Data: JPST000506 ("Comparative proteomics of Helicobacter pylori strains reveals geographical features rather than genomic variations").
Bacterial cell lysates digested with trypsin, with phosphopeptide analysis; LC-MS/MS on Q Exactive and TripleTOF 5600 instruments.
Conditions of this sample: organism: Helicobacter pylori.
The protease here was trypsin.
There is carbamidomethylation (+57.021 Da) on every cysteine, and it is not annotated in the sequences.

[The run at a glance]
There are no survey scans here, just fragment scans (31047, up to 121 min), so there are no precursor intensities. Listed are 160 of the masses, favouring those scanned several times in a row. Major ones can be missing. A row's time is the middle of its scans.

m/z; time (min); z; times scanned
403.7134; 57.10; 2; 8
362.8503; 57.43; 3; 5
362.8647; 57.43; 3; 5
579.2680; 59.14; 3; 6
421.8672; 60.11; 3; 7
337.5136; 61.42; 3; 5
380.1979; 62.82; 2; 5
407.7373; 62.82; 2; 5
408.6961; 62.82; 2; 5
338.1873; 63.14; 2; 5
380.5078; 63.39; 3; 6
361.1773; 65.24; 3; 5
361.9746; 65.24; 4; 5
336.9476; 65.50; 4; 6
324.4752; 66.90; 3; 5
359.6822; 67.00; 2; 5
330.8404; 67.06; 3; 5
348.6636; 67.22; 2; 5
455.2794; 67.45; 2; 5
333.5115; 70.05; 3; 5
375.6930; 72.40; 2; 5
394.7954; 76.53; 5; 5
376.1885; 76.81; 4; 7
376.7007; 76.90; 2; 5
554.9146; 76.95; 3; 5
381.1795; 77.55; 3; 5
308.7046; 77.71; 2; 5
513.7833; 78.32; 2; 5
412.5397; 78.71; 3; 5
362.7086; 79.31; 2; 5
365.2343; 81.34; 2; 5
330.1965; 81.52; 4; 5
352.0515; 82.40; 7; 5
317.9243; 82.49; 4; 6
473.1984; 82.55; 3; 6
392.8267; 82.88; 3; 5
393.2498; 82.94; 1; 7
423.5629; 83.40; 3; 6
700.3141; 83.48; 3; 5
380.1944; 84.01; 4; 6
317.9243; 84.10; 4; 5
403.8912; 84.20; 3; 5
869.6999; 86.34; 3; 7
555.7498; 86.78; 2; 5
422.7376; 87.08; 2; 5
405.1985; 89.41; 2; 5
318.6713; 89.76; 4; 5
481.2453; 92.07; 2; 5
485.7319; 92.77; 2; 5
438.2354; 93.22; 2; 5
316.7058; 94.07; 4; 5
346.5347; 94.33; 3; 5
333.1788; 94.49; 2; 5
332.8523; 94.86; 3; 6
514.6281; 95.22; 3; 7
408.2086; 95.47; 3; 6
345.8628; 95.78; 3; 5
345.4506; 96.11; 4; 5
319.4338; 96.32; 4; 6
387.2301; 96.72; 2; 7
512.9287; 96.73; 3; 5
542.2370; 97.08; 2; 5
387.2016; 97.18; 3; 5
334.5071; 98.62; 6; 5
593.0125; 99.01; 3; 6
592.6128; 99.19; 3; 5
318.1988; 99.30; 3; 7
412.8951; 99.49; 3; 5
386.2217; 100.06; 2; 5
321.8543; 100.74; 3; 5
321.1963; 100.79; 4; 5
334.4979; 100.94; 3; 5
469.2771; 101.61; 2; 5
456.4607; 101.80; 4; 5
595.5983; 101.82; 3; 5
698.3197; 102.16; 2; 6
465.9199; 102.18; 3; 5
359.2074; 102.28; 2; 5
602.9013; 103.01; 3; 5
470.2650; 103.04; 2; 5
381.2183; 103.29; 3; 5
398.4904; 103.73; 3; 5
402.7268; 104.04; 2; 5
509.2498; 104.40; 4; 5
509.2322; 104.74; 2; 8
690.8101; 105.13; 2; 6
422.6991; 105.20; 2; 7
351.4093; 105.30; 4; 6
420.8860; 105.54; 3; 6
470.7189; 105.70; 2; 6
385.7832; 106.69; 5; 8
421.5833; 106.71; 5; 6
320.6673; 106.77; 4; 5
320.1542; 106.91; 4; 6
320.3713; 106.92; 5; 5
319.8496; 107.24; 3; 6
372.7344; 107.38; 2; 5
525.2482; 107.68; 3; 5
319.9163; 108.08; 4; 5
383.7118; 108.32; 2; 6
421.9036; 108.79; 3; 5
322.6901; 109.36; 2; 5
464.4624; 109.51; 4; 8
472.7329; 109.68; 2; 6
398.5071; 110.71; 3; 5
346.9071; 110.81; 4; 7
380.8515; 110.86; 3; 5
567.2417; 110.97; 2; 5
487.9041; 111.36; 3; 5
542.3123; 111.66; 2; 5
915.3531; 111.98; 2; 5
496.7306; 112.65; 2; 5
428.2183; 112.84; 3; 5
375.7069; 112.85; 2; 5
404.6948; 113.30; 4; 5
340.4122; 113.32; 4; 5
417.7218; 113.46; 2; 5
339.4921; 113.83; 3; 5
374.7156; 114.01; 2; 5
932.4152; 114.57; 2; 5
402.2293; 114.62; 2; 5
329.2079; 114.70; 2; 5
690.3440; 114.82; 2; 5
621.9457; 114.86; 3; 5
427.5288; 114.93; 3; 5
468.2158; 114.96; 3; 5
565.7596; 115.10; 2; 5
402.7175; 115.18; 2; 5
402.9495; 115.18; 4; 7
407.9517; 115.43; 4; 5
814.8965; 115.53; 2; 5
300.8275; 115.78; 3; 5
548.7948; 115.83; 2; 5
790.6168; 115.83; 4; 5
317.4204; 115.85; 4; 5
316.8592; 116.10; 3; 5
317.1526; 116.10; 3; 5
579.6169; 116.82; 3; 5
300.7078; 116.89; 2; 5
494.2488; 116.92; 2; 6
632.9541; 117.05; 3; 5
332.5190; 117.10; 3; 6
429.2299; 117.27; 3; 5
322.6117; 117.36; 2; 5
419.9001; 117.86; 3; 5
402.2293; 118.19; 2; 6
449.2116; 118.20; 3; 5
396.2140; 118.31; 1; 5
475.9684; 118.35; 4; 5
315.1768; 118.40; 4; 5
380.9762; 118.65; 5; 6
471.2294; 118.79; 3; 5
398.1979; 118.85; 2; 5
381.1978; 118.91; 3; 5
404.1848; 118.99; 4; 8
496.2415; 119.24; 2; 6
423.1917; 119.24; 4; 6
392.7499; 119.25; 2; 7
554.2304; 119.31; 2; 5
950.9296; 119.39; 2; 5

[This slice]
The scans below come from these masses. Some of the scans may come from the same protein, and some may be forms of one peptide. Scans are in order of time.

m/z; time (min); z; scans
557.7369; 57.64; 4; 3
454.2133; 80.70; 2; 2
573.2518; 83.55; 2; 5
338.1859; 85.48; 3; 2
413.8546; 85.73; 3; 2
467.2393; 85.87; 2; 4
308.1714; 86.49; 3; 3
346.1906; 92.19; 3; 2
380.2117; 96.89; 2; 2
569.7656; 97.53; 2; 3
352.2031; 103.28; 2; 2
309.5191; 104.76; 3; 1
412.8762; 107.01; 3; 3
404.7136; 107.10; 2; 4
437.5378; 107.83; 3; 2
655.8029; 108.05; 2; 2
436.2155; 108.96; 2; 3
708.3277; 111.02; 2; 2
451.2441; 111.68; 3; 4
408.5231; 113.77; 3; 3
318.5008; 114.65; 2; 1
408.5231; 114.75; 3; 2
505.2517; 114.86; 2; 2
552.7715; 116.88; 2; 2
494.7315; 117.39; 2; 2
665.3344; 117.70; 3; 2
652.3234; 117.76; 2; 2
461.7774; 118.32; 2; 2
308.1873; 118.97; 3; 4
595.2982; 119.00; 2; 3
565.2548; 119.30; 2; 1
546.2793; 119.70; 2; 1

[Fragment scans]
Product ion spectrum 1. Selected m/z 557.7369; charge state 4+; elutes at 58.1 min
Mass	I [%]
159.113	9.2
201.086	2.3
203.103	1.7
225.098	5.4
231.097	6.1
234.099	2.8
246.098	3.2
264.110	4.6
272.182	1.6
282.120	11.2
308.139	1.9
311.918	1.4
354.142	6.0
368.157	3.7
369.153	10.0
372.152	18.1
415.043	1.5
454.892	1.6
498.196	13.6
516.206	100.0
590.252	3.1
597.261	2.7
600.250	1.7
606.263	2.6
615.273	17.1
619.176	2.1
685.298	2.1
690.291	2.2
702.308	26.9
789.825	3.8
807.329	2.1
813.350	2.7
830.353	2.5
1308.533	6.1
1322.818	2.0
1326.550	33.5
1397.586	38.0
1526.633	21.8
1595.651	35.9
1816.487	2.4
Assigned peaks: 372.152 y3 +HSE, 516.206 y5 +GS, 615.273 y6 +V, 308.139 y6(2+), 702.308 y7 +S, 231.097 b2 +TE, 368.157 b3 +H, 606.263 b5 +TH, 830.353 b7 +SH, 1326.550 b11, 1397.586 b12 +A, 1526.633 b13 +E, 807.329 b14(2+) +S, 354.142 y3-18, 498.196 y5-18, 597.261 y6-18, 813.350 y8-18, 590.252 b10-18(2+), 1308.533 b11-18, 690.291 b12-18(2+), 1595.651 b14-18, 203.103 a2, 201.086 int(EA), 225.098 int(HS), 264.110 int(GSH-18), 282.120 int(GSH), 369.153 int(GSHS)
Putative peptide: TEHTHSHHTEEAESVGSHSE
Reliability: firm

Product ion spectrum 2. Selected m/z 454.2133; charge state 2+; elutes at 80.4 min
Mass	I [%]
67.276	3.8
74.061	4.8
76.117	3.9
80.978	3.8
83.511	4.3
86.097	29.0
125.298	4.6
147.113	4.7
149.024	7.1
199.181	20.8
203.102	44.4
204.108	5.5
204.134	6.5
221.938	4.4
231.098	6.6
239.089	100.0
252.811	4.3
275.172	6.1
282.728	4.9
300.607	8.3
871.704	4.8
Assigned peaks: 147.113 y1 +K, 204.134 y2 +G, 275.172 y3 +A, 231.098 b2 +TE, 74.061 a1, 203.102 a2
Putative peptide: TEDMGVAGK
Reliability: firm

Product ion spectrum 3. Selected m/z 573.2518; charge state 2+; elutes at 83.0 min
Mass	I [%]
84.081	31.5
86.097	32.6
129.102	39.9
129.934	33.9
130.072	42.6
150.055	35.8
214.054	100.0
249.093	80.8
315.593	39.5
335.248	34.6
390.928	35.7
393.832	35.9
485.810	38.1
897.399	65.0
Assigned peaks: 897.399 y7, 249.093 b2 +TM[+15.9949], 129.102 y1-18, 84.081 immonium K-17
Putative peptide: TM[+15.9949]FM[+15.9949]QEAQK
Reliability: tentative

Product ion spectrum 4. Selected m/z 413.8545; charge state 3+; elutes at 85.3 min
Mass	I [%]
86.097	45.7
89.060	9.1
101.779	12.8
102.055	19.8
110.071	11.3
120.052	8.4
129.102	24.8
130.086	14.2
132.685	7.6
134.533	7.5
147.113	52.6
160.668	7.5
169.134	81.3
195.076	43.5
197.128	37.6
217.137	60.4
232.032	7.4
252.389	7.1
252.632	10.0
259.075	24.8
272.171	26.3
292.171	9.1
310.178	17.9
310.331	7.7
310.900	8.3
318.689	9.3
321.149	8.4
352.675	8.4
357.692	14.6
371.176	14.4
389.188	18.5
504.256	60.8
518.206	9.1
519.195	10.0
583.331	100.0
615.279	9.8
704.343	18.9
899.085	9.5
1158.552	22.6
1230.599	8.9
Assigned peaks: 147.113 y1 +K, 310.178 y2 +Y, 504.256 y4 +GH, 252.632 y4(2+), 704.343 y6 +AE, 352.675 y6(2+), 389.188 b3 +QM[+15.9949]L, 129.102 y1-18, 130.086 y1-17, 615.279 y5-18, 259.075 b2-17, 371.176 b3-18, 518.206 b4-18, 519.195 b4-17, 86.097 immonium L/I, 102.055 immonium E, 110.071 immonium H
Putative peptide: QM[+15.9949]LM[+15.9949]AEGHYK
Reliability: firm

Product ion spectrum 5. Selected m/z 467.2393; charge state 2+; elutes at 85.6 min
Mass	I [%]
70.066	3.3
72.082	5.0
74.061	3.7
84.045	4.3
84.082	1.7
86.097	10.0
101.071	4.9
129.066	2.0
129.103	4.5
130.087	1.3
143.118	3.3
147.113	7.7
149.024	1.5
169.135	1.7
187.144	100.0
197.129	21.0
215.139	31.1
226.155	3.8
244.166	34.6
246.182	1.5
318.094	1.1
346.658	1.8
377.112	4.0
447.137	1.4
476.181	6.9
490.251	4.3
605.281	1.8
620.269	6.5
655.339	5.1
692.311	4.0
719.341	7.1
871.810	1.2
Assigned peaks: 147.113 y1 +K, 244.166 y2 +P, 620.269 y5 +NM[+15.9949]D, 719.341 y6 +V, 215.139 b2 +TL, 129.103 y1-18, 130.087 y1-17, 226.155 y2-18, 655.339 y6-64, 197.129 b2-18, 74.061 a1, 187.144 a2, 377.112 int(NM[+15.9949]D), 476.181 int(VNM[+15.9949]D), 70.066 immonium P, 72.082 immonium V, 84.082 immonium K-17, 86.097 immonium L/I
Putative peptide: TLVNM[+15.9949]DPK
Reliability: firm

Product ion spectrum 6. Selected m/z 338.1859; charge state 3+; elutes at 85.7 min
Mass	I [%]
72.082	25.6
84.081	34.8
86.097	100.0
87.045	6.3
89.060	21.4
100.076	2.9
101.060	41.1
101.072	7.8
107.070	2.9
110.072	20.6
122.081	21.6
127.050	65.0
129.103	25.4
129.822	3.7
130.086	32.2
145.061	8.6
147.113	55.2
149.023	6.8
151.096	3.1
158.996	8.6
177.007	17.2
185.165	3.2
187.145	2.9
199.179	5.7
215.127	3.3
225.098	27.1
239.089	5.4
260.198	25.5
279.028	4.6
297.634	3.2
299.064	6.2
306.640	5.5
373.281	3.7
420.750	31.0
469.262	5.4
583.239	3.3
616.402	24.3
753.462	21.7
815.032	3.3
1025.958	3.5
Assigned peaks: 147.113 y1 +K, 260.198 y2 +I, 373.281 y3 +I, 187.145 y3(2+), 616.402 y6 +SGV, 753.462 y7 +H, 420.750 y8(2+) +S, 129.103 y1-18, 130.086 y1-17, 469.262 y9-18(2+), 145.061 a2, 225.098 int(SH), 72.082 immonium V, 84.081 immonium K-17, 86.097 immonium L/I, 110.072 immonium H
Putative peptide: GDSHSGVIIK
Reliability: firm

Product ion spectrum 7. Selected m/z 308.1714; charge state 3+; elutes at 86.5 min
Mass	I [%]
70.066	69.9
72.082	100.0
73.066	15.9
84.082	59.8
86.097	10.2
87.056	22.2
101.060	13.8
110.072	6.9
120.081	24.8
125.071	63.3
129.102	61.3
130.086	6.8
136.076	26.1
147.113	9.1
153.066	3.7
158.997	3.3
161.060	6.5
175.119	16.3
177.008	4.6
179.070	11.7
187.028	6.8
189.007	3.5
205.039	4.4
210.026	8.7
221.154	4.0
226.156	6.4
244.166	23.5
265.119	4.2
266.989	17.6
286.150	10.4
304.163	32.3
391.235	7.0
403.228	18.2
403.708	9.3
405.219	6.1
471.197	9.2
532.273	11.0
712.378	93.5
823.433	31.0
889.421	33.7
Assigned peaks: 175.119 y1 +R, 304.163 y2 +E, 403.228 y3 +V, 532.273 y4 +E, 823.433 y6 +KY, 391.235 b3 +VKY, 286.150 y2-18, 403.708 y6-17(2+), 72.082 immonium V, 84.082 immonium K-17, 136.076 immonium Y
Putative peptide: VKYEVER
Reliability: firm

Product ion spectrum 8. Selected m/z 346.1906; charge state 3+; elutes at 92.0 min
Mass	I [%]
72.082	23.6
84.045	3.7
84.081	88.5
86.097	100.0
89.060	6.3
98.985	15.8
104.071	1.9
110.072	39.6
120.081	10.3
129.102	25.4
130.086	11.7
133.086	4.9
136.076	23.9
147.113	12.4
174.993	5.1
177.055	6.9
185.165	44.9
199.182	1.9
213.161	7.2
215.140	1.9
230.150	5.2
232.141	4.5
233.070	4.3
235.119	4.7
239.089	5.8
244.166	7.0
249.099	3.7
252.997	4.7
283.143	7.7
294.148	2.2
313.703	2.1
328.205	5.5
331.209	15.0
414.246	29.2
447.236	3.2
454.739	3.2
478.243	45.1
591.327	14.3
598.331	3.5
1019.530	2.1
Assigned peaks: 147.113 y1 +K, 598.331 y5, 454.739 y7(2+) +YF, 129.102 y1-18, 130.086 y1-17, 84.081 immonium K-17, 86.097 immonium L/I, 110.072 immonium H, 120.081 immonium F, 136.076 immonium Y
Putative peptide: KYFNHSLK
Reliability: good

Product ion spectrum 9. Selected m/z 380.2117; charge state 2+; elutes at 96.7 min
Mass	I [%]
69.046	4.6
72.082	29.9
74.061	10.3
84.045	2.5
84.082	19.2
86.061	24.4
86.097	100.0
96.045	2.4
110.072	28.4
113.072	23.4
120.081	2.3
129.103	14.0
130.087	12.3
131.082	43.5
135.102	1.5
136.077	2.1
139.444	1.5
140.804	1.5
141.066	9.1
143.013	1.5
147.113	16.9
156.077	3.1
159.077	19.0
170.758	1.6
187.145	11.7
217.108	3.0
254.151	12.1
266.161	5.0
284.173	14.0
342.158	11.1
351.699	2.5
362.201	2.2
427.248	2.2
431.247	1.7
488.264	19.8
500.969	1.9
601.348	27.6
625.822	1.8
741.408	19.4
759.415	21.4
Assigned peaks: 147.113 y1 +K, 284.173 y2 +H, 431.247 y3 +F, 488.264 y4 +G, 601.348 y5 +L, 351.699 y6(2+) +T, 159.077 b2 +GT, 129.103 y1-18, 130.087 y1-17, 266.161 y2-18, 141.066 b2-18, 254.151 b3-18, 131.082 a2, 759.415 precursor, 342.158 int(GFH), 74.061 immonium T, 84.082 immonium K-17, 86.097 immonium L/I, 110.072 immonium H, 120.081 immonium F
Putative peptide: GTLGFHK
Reliability: firm

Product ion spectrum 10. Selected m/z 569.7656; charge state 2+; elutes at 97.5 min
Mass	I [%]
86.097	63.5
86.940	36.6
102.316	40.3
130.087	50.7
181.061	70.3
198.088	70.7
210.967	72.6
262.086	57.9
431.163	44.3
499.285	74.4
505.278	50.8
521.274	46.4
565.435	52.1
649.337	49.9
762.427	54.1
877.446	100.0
Assigned peaks: 649.337 y6, 877.446 y8 +LD, 262.086 b2 +NM[+15.9949], 130.087 y1-17, 198.088 b2-64, 86.097 immonium L/I
Putative peptide: NM[+15.9949]LDSVNAMK
Reliability: tentative

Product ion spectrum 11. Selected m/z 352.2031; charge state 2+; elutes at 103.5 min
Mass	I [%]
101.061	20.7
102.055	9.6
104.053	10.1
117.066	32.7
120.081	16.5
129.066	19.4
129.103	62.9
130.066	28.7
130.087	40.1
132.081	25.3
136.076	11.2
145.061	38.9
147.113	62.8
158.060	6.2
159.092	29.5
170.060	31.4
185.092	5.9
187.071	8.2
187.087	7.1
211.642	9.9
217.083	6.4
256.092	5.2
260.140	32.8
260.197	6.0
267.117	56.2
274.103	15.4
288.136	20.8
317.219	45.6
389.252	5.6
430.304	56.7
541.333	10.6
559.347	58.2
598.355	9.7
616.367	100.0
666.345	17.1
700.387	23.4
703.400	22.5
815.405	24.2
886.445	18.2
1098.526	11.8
Assigned peaks: 147.113 y1 +K, 260.197 y2 +I, 317.219 y3 +G, 430.304 y4 +I, 559.347 y5 +E, 616.367 y6 +G, 145.061 b2 +SG, 274.103 b3 +E, 129.103 y1-18, 130.087 y1-17, 541.333 y5-18, 598.355 y6-18, 256.092 b3-18, 117.066 a2, 703.400 precursor, 187.071 int(GE), 102.055 immonium E
Putative peptide: SGEIGIK
Reliability: fair
Could also be: SGELGIK [speculative]
Leucine and isoleucine cannot be told apart here.

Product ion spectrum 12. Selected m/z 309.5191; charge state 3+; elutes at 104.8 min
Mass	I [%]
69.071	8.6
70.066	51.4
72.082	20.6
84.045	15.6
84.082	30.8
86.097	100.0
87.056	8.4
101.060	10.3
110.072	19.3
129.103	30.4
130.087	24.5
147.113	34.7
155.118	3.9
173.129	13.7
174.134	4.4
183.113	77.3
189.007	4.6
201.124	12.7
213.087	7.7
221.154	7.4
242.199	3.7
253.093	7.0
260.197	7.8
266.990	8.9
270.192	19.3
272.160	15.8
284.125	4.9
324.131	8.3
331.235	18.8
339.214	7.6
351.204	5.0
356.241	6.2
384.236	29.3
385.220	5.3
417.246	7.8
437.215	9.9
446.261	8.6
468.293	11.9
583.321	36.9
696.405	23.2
Assigned peaks: 147.113 y1 +K, 260.197 y2 +L, 331.235 y3 +A, 446.261 y4 +D, 272.160 y5(2+) +P, 270.192 b2 +RL, 384.236 b3 +N, 129.103 y1-18, 130.087 y1-17, 242.199 a2, 356.241 a3, 213.087 int(PD), 284.125 int(PDA), 70.066 immonium P, 84.082 immonium K-17, 86.097 immonium L/I, 87.056 immonium N
Putative peptide: RLNPDALK
Reliability: firm

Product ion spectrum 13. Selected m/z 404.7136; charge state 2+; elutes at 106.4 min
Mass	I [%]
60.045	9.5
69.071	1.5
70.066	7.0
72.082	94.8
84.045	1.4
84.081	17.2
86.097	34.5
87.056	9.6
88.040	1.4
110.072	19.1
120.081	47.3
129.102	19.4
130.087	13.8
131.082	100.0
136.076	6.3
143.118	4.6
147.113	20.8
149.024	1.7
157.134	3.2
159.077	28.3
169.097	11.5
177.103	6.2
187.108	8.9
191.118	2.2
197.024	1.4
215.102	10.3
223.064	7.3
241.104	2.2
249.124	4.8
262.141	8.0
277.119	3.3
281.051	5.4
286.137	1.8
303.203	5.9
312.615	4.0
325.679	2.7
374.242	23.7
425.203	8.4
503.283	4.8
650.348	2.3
Assigned peaks: 147.113 y1 +K, 303.203 y3 +GV, 374.242 y4 +A, 503.283 y5 +E, 650.348 y6 +F, 325.679 y6(2+), 159.077 b2 +SA, 129.102 y1-18, 130.087 y1-17, 60.045 a1, 131.082 a2, 249.124 int(FE-28), 277.119 int(FE), 72.082 immonium V, 84.045 immonium E-18, 84.081 immonium K-17, 120.081 immonium F
Putative peptide: SAFEAGVK
Reliability: firm

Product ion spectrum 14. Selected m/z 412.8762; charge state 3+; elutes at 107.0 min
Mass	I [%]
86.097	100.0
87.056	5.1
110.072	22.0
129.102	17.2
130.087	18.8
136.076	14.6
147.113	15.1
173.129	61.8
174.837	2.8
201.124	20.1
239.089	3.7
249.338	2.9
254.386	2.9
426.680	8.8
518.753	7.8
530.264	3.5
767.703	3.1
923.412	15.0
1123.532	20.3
Assigned peaks: 147.113 y1 +K, 923.412 y7, 518.753 y8(2+) +L, 1123.532 y9 +S, 201.124 b2 +IS, 129.102 y1-18, 130.087 y1-17, 173.129 a2, 86.097 immonium L/I, 87.056 immonium N
Putative peptide: ISLNEEEM[+15.9949]KK
Reliability: good

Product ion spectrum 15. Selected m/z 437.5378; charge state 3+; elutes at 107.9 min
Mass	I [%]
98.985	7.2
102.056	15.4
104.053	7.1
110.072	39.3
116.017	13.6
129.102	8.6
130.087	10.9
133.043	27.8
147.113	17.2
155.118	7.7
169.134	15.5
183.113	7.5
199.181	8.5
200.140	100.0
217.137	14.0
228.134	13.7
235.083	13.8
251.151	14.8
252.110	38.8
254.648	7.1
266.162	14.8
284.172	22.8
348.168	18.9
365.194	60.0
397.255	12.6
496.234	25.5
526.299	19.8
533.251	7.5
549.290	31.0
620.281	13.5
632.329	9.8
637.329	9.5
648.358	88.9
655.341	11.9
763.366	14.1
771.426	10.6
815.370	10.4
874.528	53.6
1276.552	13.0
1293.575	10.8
Assigned peaks: 147.113 y1 +K, 284.172 y2 +H, 397.255 y3 +I, 526.299 y4 +E, 655.341 y5 +E, 815.370 y6 +C, 252.110 b2 +NH, 365.194 b3 +L, 496.234 b4 +M, 129.102 y1-18, 130.087 y1-17, 266.162 y2-18, 254.648 y4-18(2+), 637.329 y5-18, 235.083 b2-17, 348.168 b3-17, 102.056 immonium E, 104.053 immonium M, 110.072 immonium H, 133.043 immonium C(cam)
Putative peptide: NHLMCEEIHK
Reliability: firm

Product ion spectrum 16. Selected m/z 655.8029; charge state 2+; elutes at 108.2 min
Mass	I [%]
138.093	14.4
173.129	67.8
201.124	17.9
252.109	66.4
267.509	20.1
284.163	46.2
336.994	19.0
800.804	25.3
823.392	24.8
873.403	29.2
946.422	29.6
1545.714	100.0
Assigned peaks: 946.422 y7, 252.109 b2 +NH
Putative peptide: NHLMCEEIHK
Reliability: tentative

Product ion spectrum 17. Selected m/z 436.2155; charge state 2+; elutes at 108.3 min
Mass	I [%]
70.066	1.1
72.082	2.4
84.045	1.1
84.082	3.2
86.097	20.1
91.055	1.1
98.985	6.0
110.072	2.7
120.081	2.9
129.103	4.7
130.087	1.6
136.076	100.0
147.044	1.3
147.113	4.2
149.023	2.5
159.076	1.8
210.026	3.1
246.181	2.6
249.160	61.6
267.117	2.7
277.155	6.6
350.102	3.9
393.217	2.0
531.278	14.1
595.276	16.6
Assigned peaks: 147.113 y1 +K, 246.181 y2 +V, 393.217 y3 +M[+15.9949], 595.276 y5 +SD, 277.155 b2 +YL, 129.103 y1-18, 130.087 y1-17, 531.278 y5-64, 249.160 a2, 350.102 int(SDM[+15.9949]), 72.082 immonium V, 84.082 immonium K-17, 86.097 immonium L/I, 136.076 immonium Y
Putative peptide: YLSDM[+15.9949]VK
Reliability: firm

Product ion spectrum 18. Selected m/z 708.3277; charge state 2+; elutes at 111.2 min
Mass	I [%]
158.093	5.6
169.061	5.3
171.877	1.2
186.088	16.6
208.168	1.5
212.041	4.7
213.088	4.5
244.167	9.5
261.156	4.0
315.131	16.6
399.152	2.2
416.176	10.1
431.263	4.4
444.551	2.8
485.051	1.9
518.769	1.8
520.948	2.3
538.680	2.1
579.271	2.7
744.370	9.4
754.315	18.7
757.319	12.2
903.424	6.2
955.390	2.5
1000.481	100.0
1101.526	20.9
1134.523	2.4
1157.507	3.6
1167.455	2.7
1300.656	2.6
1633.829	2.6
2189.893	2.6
Assigned peaks: 244.167 y2 +PK, 903.424 y8, 1000.481 y9 +P, 1101.526 y10 +T, 186.088 b2 +NA, 315.131 b3 +E, 416.176 b4 +T, 169.061 b2-17, 399.152 b4-17, 158.093 a2
Putative peptide: NAETPPMSNTEPK
Reliability: good

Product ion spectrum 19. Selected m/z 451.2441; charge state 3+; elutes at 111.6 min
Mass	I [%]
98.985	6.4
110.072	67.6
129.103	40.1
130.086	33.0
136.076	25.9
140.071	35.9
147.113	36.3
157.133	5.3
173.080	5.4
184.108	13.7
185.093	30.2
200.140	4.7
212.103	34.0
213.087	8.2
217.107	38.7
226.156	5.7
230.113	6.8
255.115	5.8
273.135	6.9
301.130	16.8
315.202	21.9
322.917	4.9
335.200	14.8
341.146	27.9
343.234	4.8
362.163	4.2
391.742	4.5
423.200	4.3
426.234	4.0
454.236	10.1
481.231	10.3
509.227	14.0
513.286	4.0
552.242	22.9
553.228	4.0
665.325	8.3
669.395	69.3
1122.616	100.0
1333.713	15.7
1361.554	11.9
Assigned peaks: 147.113 y1 +K, 315.202 y3 +PA, 669.395 y6 +PKE, 335.200 y6(2+), 391.742 y7(2+) +L, 513.286 y9(2+) +NE, 1122.616 y10 +P, 230.113 b2 +QT, 129.103 y1-18, 130.086 y1-17, 200.140 y2-18, 426.234 y4-18, 212.103 b2-18, 213.087 b2-17, 423.200 b4-18, 552.242 b5-18, 553.228 b5-17, 665.325 b6-18, 226.156 int(PK), 341.146 int(PNE)
Putative peptide: QTPNELPKEPAK
Reliability: firm

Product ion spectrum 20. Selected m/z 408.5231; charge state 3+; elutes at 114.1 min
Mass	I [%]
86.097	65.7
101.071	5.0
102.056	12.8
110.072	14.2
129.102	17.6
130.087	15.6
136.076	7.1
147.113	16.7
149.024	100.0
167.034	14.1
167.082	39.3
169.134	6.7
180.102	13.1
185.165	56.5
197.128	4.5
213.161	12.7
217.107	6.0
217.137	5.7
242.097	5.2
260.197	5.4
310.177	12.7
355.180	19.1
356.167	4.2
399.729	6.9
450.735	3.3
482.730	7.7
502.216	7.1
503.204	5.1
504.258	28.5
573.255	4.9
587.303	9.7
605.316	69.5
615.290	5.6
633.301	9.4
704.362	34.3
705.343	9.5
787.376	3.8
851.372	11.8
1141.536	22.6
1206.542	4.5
Against scan 4, this peptide measures about 15.99 Da lighter. Recurring here: that scan's y1, y2 and y4.
Assigned peaks: 147.113 y1 +K, 310.177 y2 +Y, 504.258 y4 +GH, 633.301 y5 +E, 851.372 y7 +M[+15.9949]A, 482.730 y8(2+) +L, 129.102 y1-18, 130.087 y1-17, 615.290 y5-18, 787.376 y7-64, 450.735 y8-64(2+), 242.097 b2-18, 355.180 b3-18, 356.167 b3-17, 502.216 b4-18, 503.204 b4-17, 573.255 b5-18, 101.071 a1, 86.097 immonium L/I, 102.056 immonium E, 110.072 immonium H, 136.076 immonium Y
Putative peptide: QMLM[+15.9949]AEGHYK
Reliability: firm

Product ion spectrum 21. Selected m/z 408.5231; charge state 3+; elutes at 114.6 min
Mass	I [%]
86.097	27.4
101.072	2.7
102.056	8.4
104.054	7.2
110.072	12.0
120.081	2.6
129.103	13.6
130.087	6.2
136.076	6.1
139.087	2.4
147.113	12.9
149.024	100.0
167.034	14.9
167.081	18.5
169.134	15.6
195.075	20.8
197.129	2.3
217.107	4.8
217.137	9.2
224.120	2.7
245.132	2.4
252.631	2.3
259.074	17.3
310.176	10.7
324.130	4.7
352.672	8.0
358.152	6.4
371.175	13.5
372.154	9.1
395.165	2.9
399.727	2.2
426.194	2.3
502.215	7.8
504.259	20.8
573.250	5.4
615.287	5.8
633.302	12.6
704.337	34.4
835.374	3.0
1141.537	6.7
The same precursor as scan 20. A modification may sit on another residue here, which would move the fragments between the two sites. Recurring here: scan 20's y1, y2, y4 and y5.
Assigned peaks: 147.113 y1 +K, 310.176 y2 +Y, 224.120 y3(2+) +H, 504.259 y4 +G, 252.631 y4(2+), 633.302 y5 +E, 704.337 y6 +A, 352.672 y6(2+), 835.374 y7 +M, 129.103 y1-18, 130.087 y1-17, 615.287 y5-18, 259.074 b2-17, 371.175 b3-18, 372.154 b3-17, 502.215 b4-18, 573.250 b5-18, 101.072 a1, 217.137 int(LM-28), 245.132 int(LM), 324.130 int(EGH), 358.152 int(GHY), 395.165 int(AEGH), 86.097 immonium L/I, 102.056 immonium E, 104.054 immonium M, 110.072 immonium H, 136.076 immonium Y
Putative peptide: QM[+15.9949]LMAEGHYK
Reliability: firm

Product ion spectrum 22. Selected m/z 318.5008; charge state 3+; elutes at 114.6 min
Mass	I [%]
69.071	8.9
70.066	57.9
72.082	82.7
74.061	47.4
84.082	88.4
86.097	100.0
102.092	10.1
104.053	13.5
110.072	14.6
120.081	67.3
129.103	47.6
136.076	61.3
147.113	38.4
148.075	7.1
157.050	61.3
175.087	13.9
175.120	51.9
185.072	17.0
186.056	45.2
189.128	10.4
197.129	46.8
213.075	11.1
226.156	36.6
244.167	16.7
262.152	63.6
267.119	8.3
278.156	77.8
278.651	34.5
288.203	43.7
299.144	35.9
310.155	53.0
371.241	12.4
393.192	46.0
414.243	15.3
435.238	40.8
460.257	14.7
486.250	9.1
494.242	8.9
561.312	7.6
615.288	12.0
Assigned peaks: 175.120 y1 +R, 262.152 y2 +S, 393.192 y3 +M, 494.242 y4 +T, 226.156 b2 +KP, 460.257 b4 +SF, 561.312 b5 +T, 70.066 immonium P, 74.061 immonium T, 84.082 immonium K-17, 104.053 immonium M, 120.081 immonium F
Putative peptide: KPSFTMSR
Reliability: firm

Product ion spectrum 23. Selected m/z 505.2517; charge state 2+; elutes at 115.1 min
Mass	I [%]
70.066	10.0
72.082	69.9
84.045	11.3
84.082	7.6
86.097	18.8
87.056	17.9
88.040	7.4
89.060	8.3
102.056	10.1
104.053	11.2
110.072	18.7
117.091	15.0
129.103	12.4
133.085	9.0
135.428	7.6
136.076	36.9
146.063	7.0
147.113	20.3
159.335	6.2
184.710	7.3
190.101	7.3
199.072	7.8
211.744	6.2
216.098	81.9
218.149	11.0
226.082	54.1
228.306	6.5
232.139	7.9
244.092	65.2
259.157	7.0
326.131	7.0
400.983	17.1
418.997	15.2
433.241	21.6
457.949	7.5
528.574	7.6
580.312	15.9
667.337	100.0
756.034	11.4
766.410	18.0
Assigned peaks: 147.113 y1 +K, 218.149 y2 +A, 433.241 y4 +SQ, 580.312 y5 +F, 667.337 y6 +S, 766.410 y7 +V, 244.092 b2 +NE, 129.103 y1-18, 226.082 b2-18, 326.131 b3-17, 87.056 a1, 216.098 a2, 72.082 immonium V, 84.045 immonium E-18, 84.082 immonium K-17, 102.056 immonium E
Putative peptide: NEVSFSQAK
Reliability: firm

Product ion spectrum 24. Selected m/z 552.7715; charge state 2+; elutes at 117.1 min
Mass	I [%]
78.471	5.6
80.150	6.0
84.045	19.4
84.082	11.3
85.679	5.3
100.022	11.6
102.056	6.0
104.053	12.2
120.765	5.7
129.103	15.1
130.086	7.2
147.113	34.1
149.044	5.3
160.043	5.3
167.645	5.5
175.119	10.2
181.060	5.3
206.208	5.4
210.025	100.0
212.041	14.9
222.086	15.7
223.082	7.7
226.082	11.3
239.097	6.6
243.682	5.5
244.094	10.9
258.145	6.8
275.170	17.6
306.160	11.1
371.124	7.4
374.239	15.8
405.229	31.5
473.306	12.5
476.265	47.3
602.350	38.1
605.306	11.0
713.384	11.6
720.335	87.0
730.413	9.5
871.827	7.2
Assigned peaks: 147.113 y1 +K, 275.170 y2 +Q, 374.239 y3 +V, 473.306 y4 +V, 602.350 y5 +E, 730.413 y6 +Q, 244.094 b2 +EN, 129.103 y1-18, 130.086 y1-17, 258.145 y2-17, 713.384 y6-17, 226.082 b2-18, 102.056 a1, 84.045 immonium E-18, 84.082 immonium K-17, 104.053 immonium M
Putative peptide: ENMQEVVQK
Reliability: firm

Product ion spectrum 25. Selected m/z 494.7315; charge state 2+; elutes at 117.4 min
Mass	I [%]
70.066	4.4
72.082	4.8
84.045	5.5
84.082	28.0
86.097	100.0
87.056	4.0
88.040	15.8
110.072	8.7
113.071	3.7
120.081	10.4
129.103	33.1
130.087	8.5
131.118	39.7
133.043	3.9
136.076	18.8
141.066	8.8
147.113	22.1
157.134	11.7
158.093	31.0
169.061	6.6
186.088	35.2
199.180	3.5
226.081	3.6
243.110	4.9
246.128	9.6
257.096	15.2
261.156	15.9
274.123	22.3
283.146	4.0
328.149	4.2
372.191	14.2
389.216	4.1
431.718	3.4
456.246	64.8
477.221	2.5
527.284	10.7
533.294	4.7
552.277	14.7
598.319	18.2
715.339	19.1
Assigned peaks: 147.113 y1 +K, 261.156 y2 +N, 389.216 y3 +Q, 552.277 y4 +Y, 715.339 y5 +Y, 274.123 b2 +LC, 129.103 y1-18, 130.087 y1-17, 372.191 y3-17, 246.128 a2, 84.045 immonium Q-17, 84.082 immonium K-17, 86.097 immonium L/I, 87.056 immonium N, 133.043 immonium C(cam), 136.076 immonium Y
Putative peptide: LCYYQNK
Reliability: firm
Likely co-fragmented peptide: NAGFAAPPDK (2+), giving 186.088 b2, 243.110 b3, 456.246 y4, 527.284 y5, 598.319 y6

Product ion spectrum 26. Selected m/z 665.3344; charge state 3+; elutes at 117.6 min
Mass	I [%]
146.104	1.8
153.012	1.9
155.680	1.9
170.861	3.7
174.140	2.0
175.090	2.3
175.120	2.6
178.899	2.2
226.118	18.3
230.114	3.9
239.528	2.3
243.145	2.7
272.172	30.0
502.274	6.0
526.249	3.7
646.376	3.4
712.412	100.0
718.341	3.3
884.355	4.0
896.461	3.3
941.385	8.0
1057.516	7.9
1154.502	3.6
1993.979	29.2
Assigned peaks: 175.120 y1 +R, 502.274 y5, 712.412 y7 +PI, 896.461 y17(2+), 526.249 b5, 884.355 b8 +NED, 941.385 b9 +G, 1154.502 b11 +VN, 175.090 a2, 243.145 int(NK)
Putative peptide: MASHVNEDGVNKPIQAGAR
Reliability: good

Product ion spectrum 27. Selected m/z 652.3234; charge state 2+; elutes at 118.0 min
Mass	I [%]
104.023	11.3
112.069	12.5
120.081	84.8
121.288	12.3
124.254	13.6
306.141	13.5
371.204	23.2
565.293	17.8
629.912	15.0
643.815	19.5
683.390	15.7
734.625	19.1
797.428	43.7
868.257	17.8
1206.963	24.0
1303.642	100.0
Assigned peaks: 371.204 y3 +HSK, 683.390 y6 +ALQ, 797.428 y7 +N, 565.293 y10(2+) +FGQ, 643.815 precursor-17(2+), 1303.642 precursor, 120.081 immonium F
Putative peptide: SSFGQNALQHSK
Reliability: good

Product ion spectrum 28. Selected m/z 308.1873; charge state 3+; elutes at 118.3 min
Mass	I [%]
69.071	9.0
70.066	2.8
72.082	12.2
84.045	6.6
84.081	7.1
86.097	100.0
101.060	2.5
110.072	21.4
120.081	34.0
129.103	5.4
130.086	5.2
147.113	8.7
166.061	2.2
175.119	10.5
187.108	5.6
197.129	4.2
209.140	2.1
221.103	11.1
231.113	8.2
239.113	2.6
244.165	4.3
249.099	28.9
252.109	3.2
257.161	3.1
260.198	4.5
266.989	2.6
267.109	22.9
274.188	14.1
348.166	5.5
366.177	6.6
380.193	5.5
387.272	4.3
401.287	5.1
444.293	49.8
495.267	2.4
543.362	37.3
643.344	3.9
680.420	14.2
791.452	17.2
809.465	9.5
Assigned peaks: 175.119 y1 +R, 274.188 y2 +V, 387.272 y3 +I, 444.293 y4 +G, 543.362 y5 +V, 680.420 y6 +H, 809.465 y7 +E, 380.193 b3 +IEH, 257.161 y2-17, 791.452 y7-18, 239.113 int(EH-28), 249.099 int(EH-18), 267.109 int(EH), 348.166 int(EHV-18), 366.177 int(EHV), 72.082 immonium V, 84.045 immonium E-18, 86.097 immonium L/I, 110.072 immonium H
Putative peptide: IEHVGIVR
Reliability: firm

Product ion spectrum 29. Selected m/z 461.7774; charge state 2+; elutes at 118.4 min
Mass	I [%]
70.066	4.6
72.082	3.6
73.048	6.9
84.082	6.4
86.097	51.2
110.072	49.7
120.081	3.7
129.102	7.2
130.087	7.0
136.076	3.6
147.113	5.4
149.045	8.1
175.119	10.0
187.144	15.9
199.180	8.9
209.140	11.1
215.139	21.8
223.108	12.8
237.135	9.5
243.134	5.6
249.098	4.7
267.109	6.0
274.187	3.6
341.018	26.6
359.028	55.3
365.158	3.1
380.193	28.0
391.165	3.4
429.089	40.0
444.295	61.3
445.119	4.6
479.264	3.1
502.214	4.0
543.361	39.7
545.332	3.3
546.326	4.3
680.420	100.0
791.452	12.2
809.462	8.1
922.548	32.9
The same neutral mass as scan 28, at another charge and at about the same time. Recurring here: scan 28's b3, y1, y2, y4, y5, y6 and y7.
Assigned peaks: 175.119 y1 +R, 274.187 y2 +V, 444.295 y4 +GI, 543.361 y5 +V, 680.420 y6 +H, 809.462 y7 +E, 243.134 b2 +IE, 380.193 b3 +H, 479.264 b4 +V, 791.452 y7-18, 215.139 a2, 922.548 precursor, 209.140 int(HV-28), 237.135 int(HV), 249.098 int(EH-18), 267.109 int(EH), 72.082 immonium V, 86.097 immonium L/I, 110.072 immonium H
Putative peptide: IEHVGIVR
Reliability: firm

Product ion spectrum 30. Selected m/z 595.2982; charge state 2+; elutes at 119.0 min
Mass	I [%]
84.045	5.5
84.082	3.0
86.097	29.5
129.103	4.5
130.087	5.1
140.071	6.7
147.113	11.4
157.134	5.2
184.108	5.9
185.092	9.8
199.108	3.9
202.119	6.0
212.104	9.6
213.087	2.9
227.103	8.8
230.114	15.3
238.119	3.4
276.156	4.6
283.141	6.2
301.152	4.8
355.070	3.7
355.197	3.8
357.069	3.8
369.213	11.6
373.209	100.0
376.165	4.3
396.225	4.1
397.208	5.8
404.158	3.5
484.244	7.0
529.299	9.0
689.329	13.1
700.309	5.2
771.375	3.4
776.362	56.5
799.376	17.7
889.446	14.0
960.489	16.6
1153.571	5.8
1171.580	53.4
Assigned peaks: 147.113 y1 +K, 276.156 y2 +E, 373.209 y3 +P, 529.299 y5 +GV, 689.329 y6 +C, 776.362 y7 +S, 889.446 y8 +I, 960.489 y9 +A, 230.114 b2 +QT, 301.152 b3 +A, 129.103 y1-18, 130.087 y1-17, 355.197 y3-18, 212.104 b2-18, 213.087 b2-17, 283.141 b3-18, 396.225 b4-18, 397.208 b4-17, 484.244 b5-17, 700.309 b7-18, 799.376 b8-18, 202.119 a2, 199.108 int(PE-28), 227.103 int(PE), 404.158 int(SCGV), 84.045 immonium E-18, 84.082 immonium K-17, 86.097 immonium L/I
Putative peptide: QTAISCGVPEK
Reliability: firm

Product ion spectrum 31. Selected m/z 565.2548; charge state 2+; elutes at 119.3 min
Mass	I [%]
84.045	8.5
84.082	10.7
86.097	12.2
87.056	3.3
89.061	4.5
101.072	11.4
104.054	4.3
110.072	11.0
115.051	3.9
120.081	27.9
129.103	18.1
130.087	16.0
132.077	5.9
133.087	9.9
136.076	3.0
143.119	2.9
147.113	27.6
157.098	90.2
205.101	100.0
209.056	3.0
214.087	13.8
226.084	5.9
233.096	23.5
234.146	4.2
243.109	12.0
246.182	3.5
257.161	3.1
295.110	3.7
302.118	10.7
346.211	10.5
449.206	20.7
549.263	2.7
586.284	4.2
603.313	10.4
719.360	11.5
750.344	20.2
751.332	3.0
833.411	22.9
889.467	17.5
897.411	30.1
Assigned peaks: 147.113 y1 +K, 346.211 y3 +AQ, 603.313 y5 +QE, 750.344 y6 +M[+15.9949], 897.411 y7 +F, 449.206 y7(2+), 233.096 b2 +TM, 129.103 y1-18, 130.087 y1-17, 257.161 y2-18, 586.284 y5-17, 833.411 y7-64, 205.101 a2, 295.110 int(FM[+15.9949]), 84.045 immonium E-18, 84.082 immonium K-17, 101.072 immonium Q, 104.054 immonium M, 120.081 immonium F
Putative peptide: TMFM[+15.9949]QEAQK
Reliability: firm

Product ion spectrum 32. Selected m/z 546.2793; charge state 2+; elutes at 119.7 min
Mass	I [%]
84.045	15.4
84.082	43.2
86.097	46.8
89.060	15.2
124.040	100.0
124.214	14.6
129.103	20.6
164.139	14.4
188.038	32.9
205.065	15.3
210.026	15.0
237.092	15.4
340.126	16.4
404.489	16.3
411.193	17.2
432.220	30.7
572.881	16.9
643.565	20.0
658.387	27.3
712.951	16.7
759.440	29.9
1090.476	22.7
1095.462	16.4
Assigned peaks: 432.220 y3 +QER, 658.387 y5 +II, 759.440 y6 +T, 205.065 b2 +GM[+15.9949], 84.045 immonium E-18, 86.097 immonium L/I
Putative peptide: GM[+15.9949]QTIIQER
Reliability: firm

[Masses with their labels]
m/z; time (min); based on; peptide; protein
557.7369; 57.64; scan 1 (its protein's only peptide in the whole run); TEHTHSHHTEEAESVGSHSE; rpsF (rests on one peptide)
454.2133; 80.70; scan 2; TEDMGVAGK; Prohibitin family protein (A0ABD7CBP3)
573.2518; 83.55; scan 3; TM[+15.9949]FM[+15.9949]QEAQK (uncertain); Outer membrane protein (A0ABD7CDW6), if the peptide is right
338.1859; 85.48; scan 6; GDSHSGVIIK; Outer membrane protein (A0ABD7CDW6)
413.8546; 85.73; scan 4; QM[+15.9949]LM[+15.9949]AEGHYK; SurA protein (A0ABD6HJ24)
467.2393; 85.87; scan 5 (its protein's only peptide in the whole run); TLVNM[+15.9949]DPK; rpoZ (rests on one peptide)
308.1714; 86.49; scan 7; VKYEVER; Prohibitin family protein (A0ABD7CBP3)
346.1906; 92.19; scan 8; KYFNHSLK; metG
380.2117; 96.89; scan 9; GTLGFHK; rnj
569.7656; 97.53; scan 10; NM[+15.9949]LDSVNAMK (uncertain); glmS (or a close relative), if the peptide is right
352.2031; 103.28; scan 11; SGEIGIK (I or L uncertain); Prohibitin family protein (A0ABD7CBP3)
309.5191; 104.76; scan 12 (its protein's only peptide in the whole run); RLNPDALK; folP (rests on one peptide)
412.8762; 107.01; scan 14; ISLNEEEM[+15.9949]KK; Peptidylprolyl isomerase (A0ABD7CCM7)
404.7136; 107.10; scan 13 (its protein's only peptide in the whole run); SAFEAGVK; Outer membrane beta-barrel protein (A0A1A9GTB0) (rests on one peptide)
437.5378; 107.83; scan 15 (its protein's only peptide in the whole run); NHLMCEEIHK; Protein-L-isoaspartate O-methyltransferase (A0A7Z6SSM1) (rests on one peptide)
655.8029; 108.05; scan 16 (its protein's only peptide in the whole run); NHLMCEEIHK (uncertain); Protein-L-isoaspartate O-methyltransferase (A0A7Z6SSM1), if the peptide is right (rests on one peptide)
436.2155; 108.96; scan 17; YLSDM[+15.9949]VK; mreB
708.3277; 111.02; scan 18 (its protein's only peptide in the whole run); NAETPPMSNTEPK; Campylobacter invasion antigen D C-terminal domain-containing protein (A0ABD6HHN2) (rests on one peptide)
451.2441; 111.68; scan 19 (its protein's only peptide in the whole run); QTPNELPKEPAK; secG (rests on one peptide)
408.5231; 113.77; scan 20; QMLM[+15.9949]AEGHYK; SurA protein (A0ABD6HJ24)
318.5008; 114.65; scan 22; KPSFTMSR; Arginase (A0A6F8E8G8)
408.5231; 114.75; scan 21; QM[+15.9949]LMAEGHYK; SurA protein (A0ABD6HJ24)
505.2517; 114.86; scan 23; NEVSFSQAK; SurA protein (A0ABD6HJ24)
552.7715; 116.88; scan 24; ENMQEVVQK; Arginase (A0A6F8E8G8)
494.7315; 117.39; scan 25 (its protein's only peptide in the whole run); LCYYQNK; mqnA (rests on one peptide)
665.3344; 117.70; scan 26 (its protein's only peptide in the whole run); MASHVNEDGVNKPIQAGAR; Response regulator (A0AB37V143) (rests on one peptide)
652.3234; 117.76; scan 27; SSFGQNALQHSK; rny
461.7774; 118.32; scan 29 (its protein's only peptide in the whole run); IEHVGIVR; lpxD (rests on one peptide)
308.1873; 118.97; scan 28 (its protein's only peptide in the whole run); IEHVGIVR; lpxD (rests on one peptide)
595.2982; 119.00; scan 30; QTAISCGVPEK; rnj
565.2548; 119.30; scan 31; TMFM[+15.9949]QEAQK; Outer membrane protein (A0ABD7CDW6)
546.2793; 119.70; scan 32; GM[+15.9949]QTIIQER; Arginase (A0A6F8E8G8)

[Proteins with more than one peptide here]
- Scans 2, 7 and 11: 3 peptides of Prohibitin family protein (HGK51_01290, A0ABD7CBP3). These scans cover residues 66-72, 112-120 and 251-257 of its 362 residues.
- Scans 4, 20, 21 and 23: 2 peptides of SurA protein (F7209_04140, A0ABD6HJ24). These scans cover residues 236-245 and 372-380 of its 414 residues.
- Scans 6 and 31: 2 peptides of Outer membrane protein (HGK51_07080, A0ABD7CDW6). These scans cover residues 99-107 and 157-166 of its 225 residues. Scan 3 may belong here too.
- Scans 9 and 30: 2 peptides of Ribonuclease J (rnj, P56185). These scans cover residues 104-110 and 535-545 of its 689 residues.
- Scans 22, 24 and 32: 3 peptides of Arginase (A0A6F8E8G8). These scans cover residues 38-46, 210-218 and 315-322 of its 322 residues.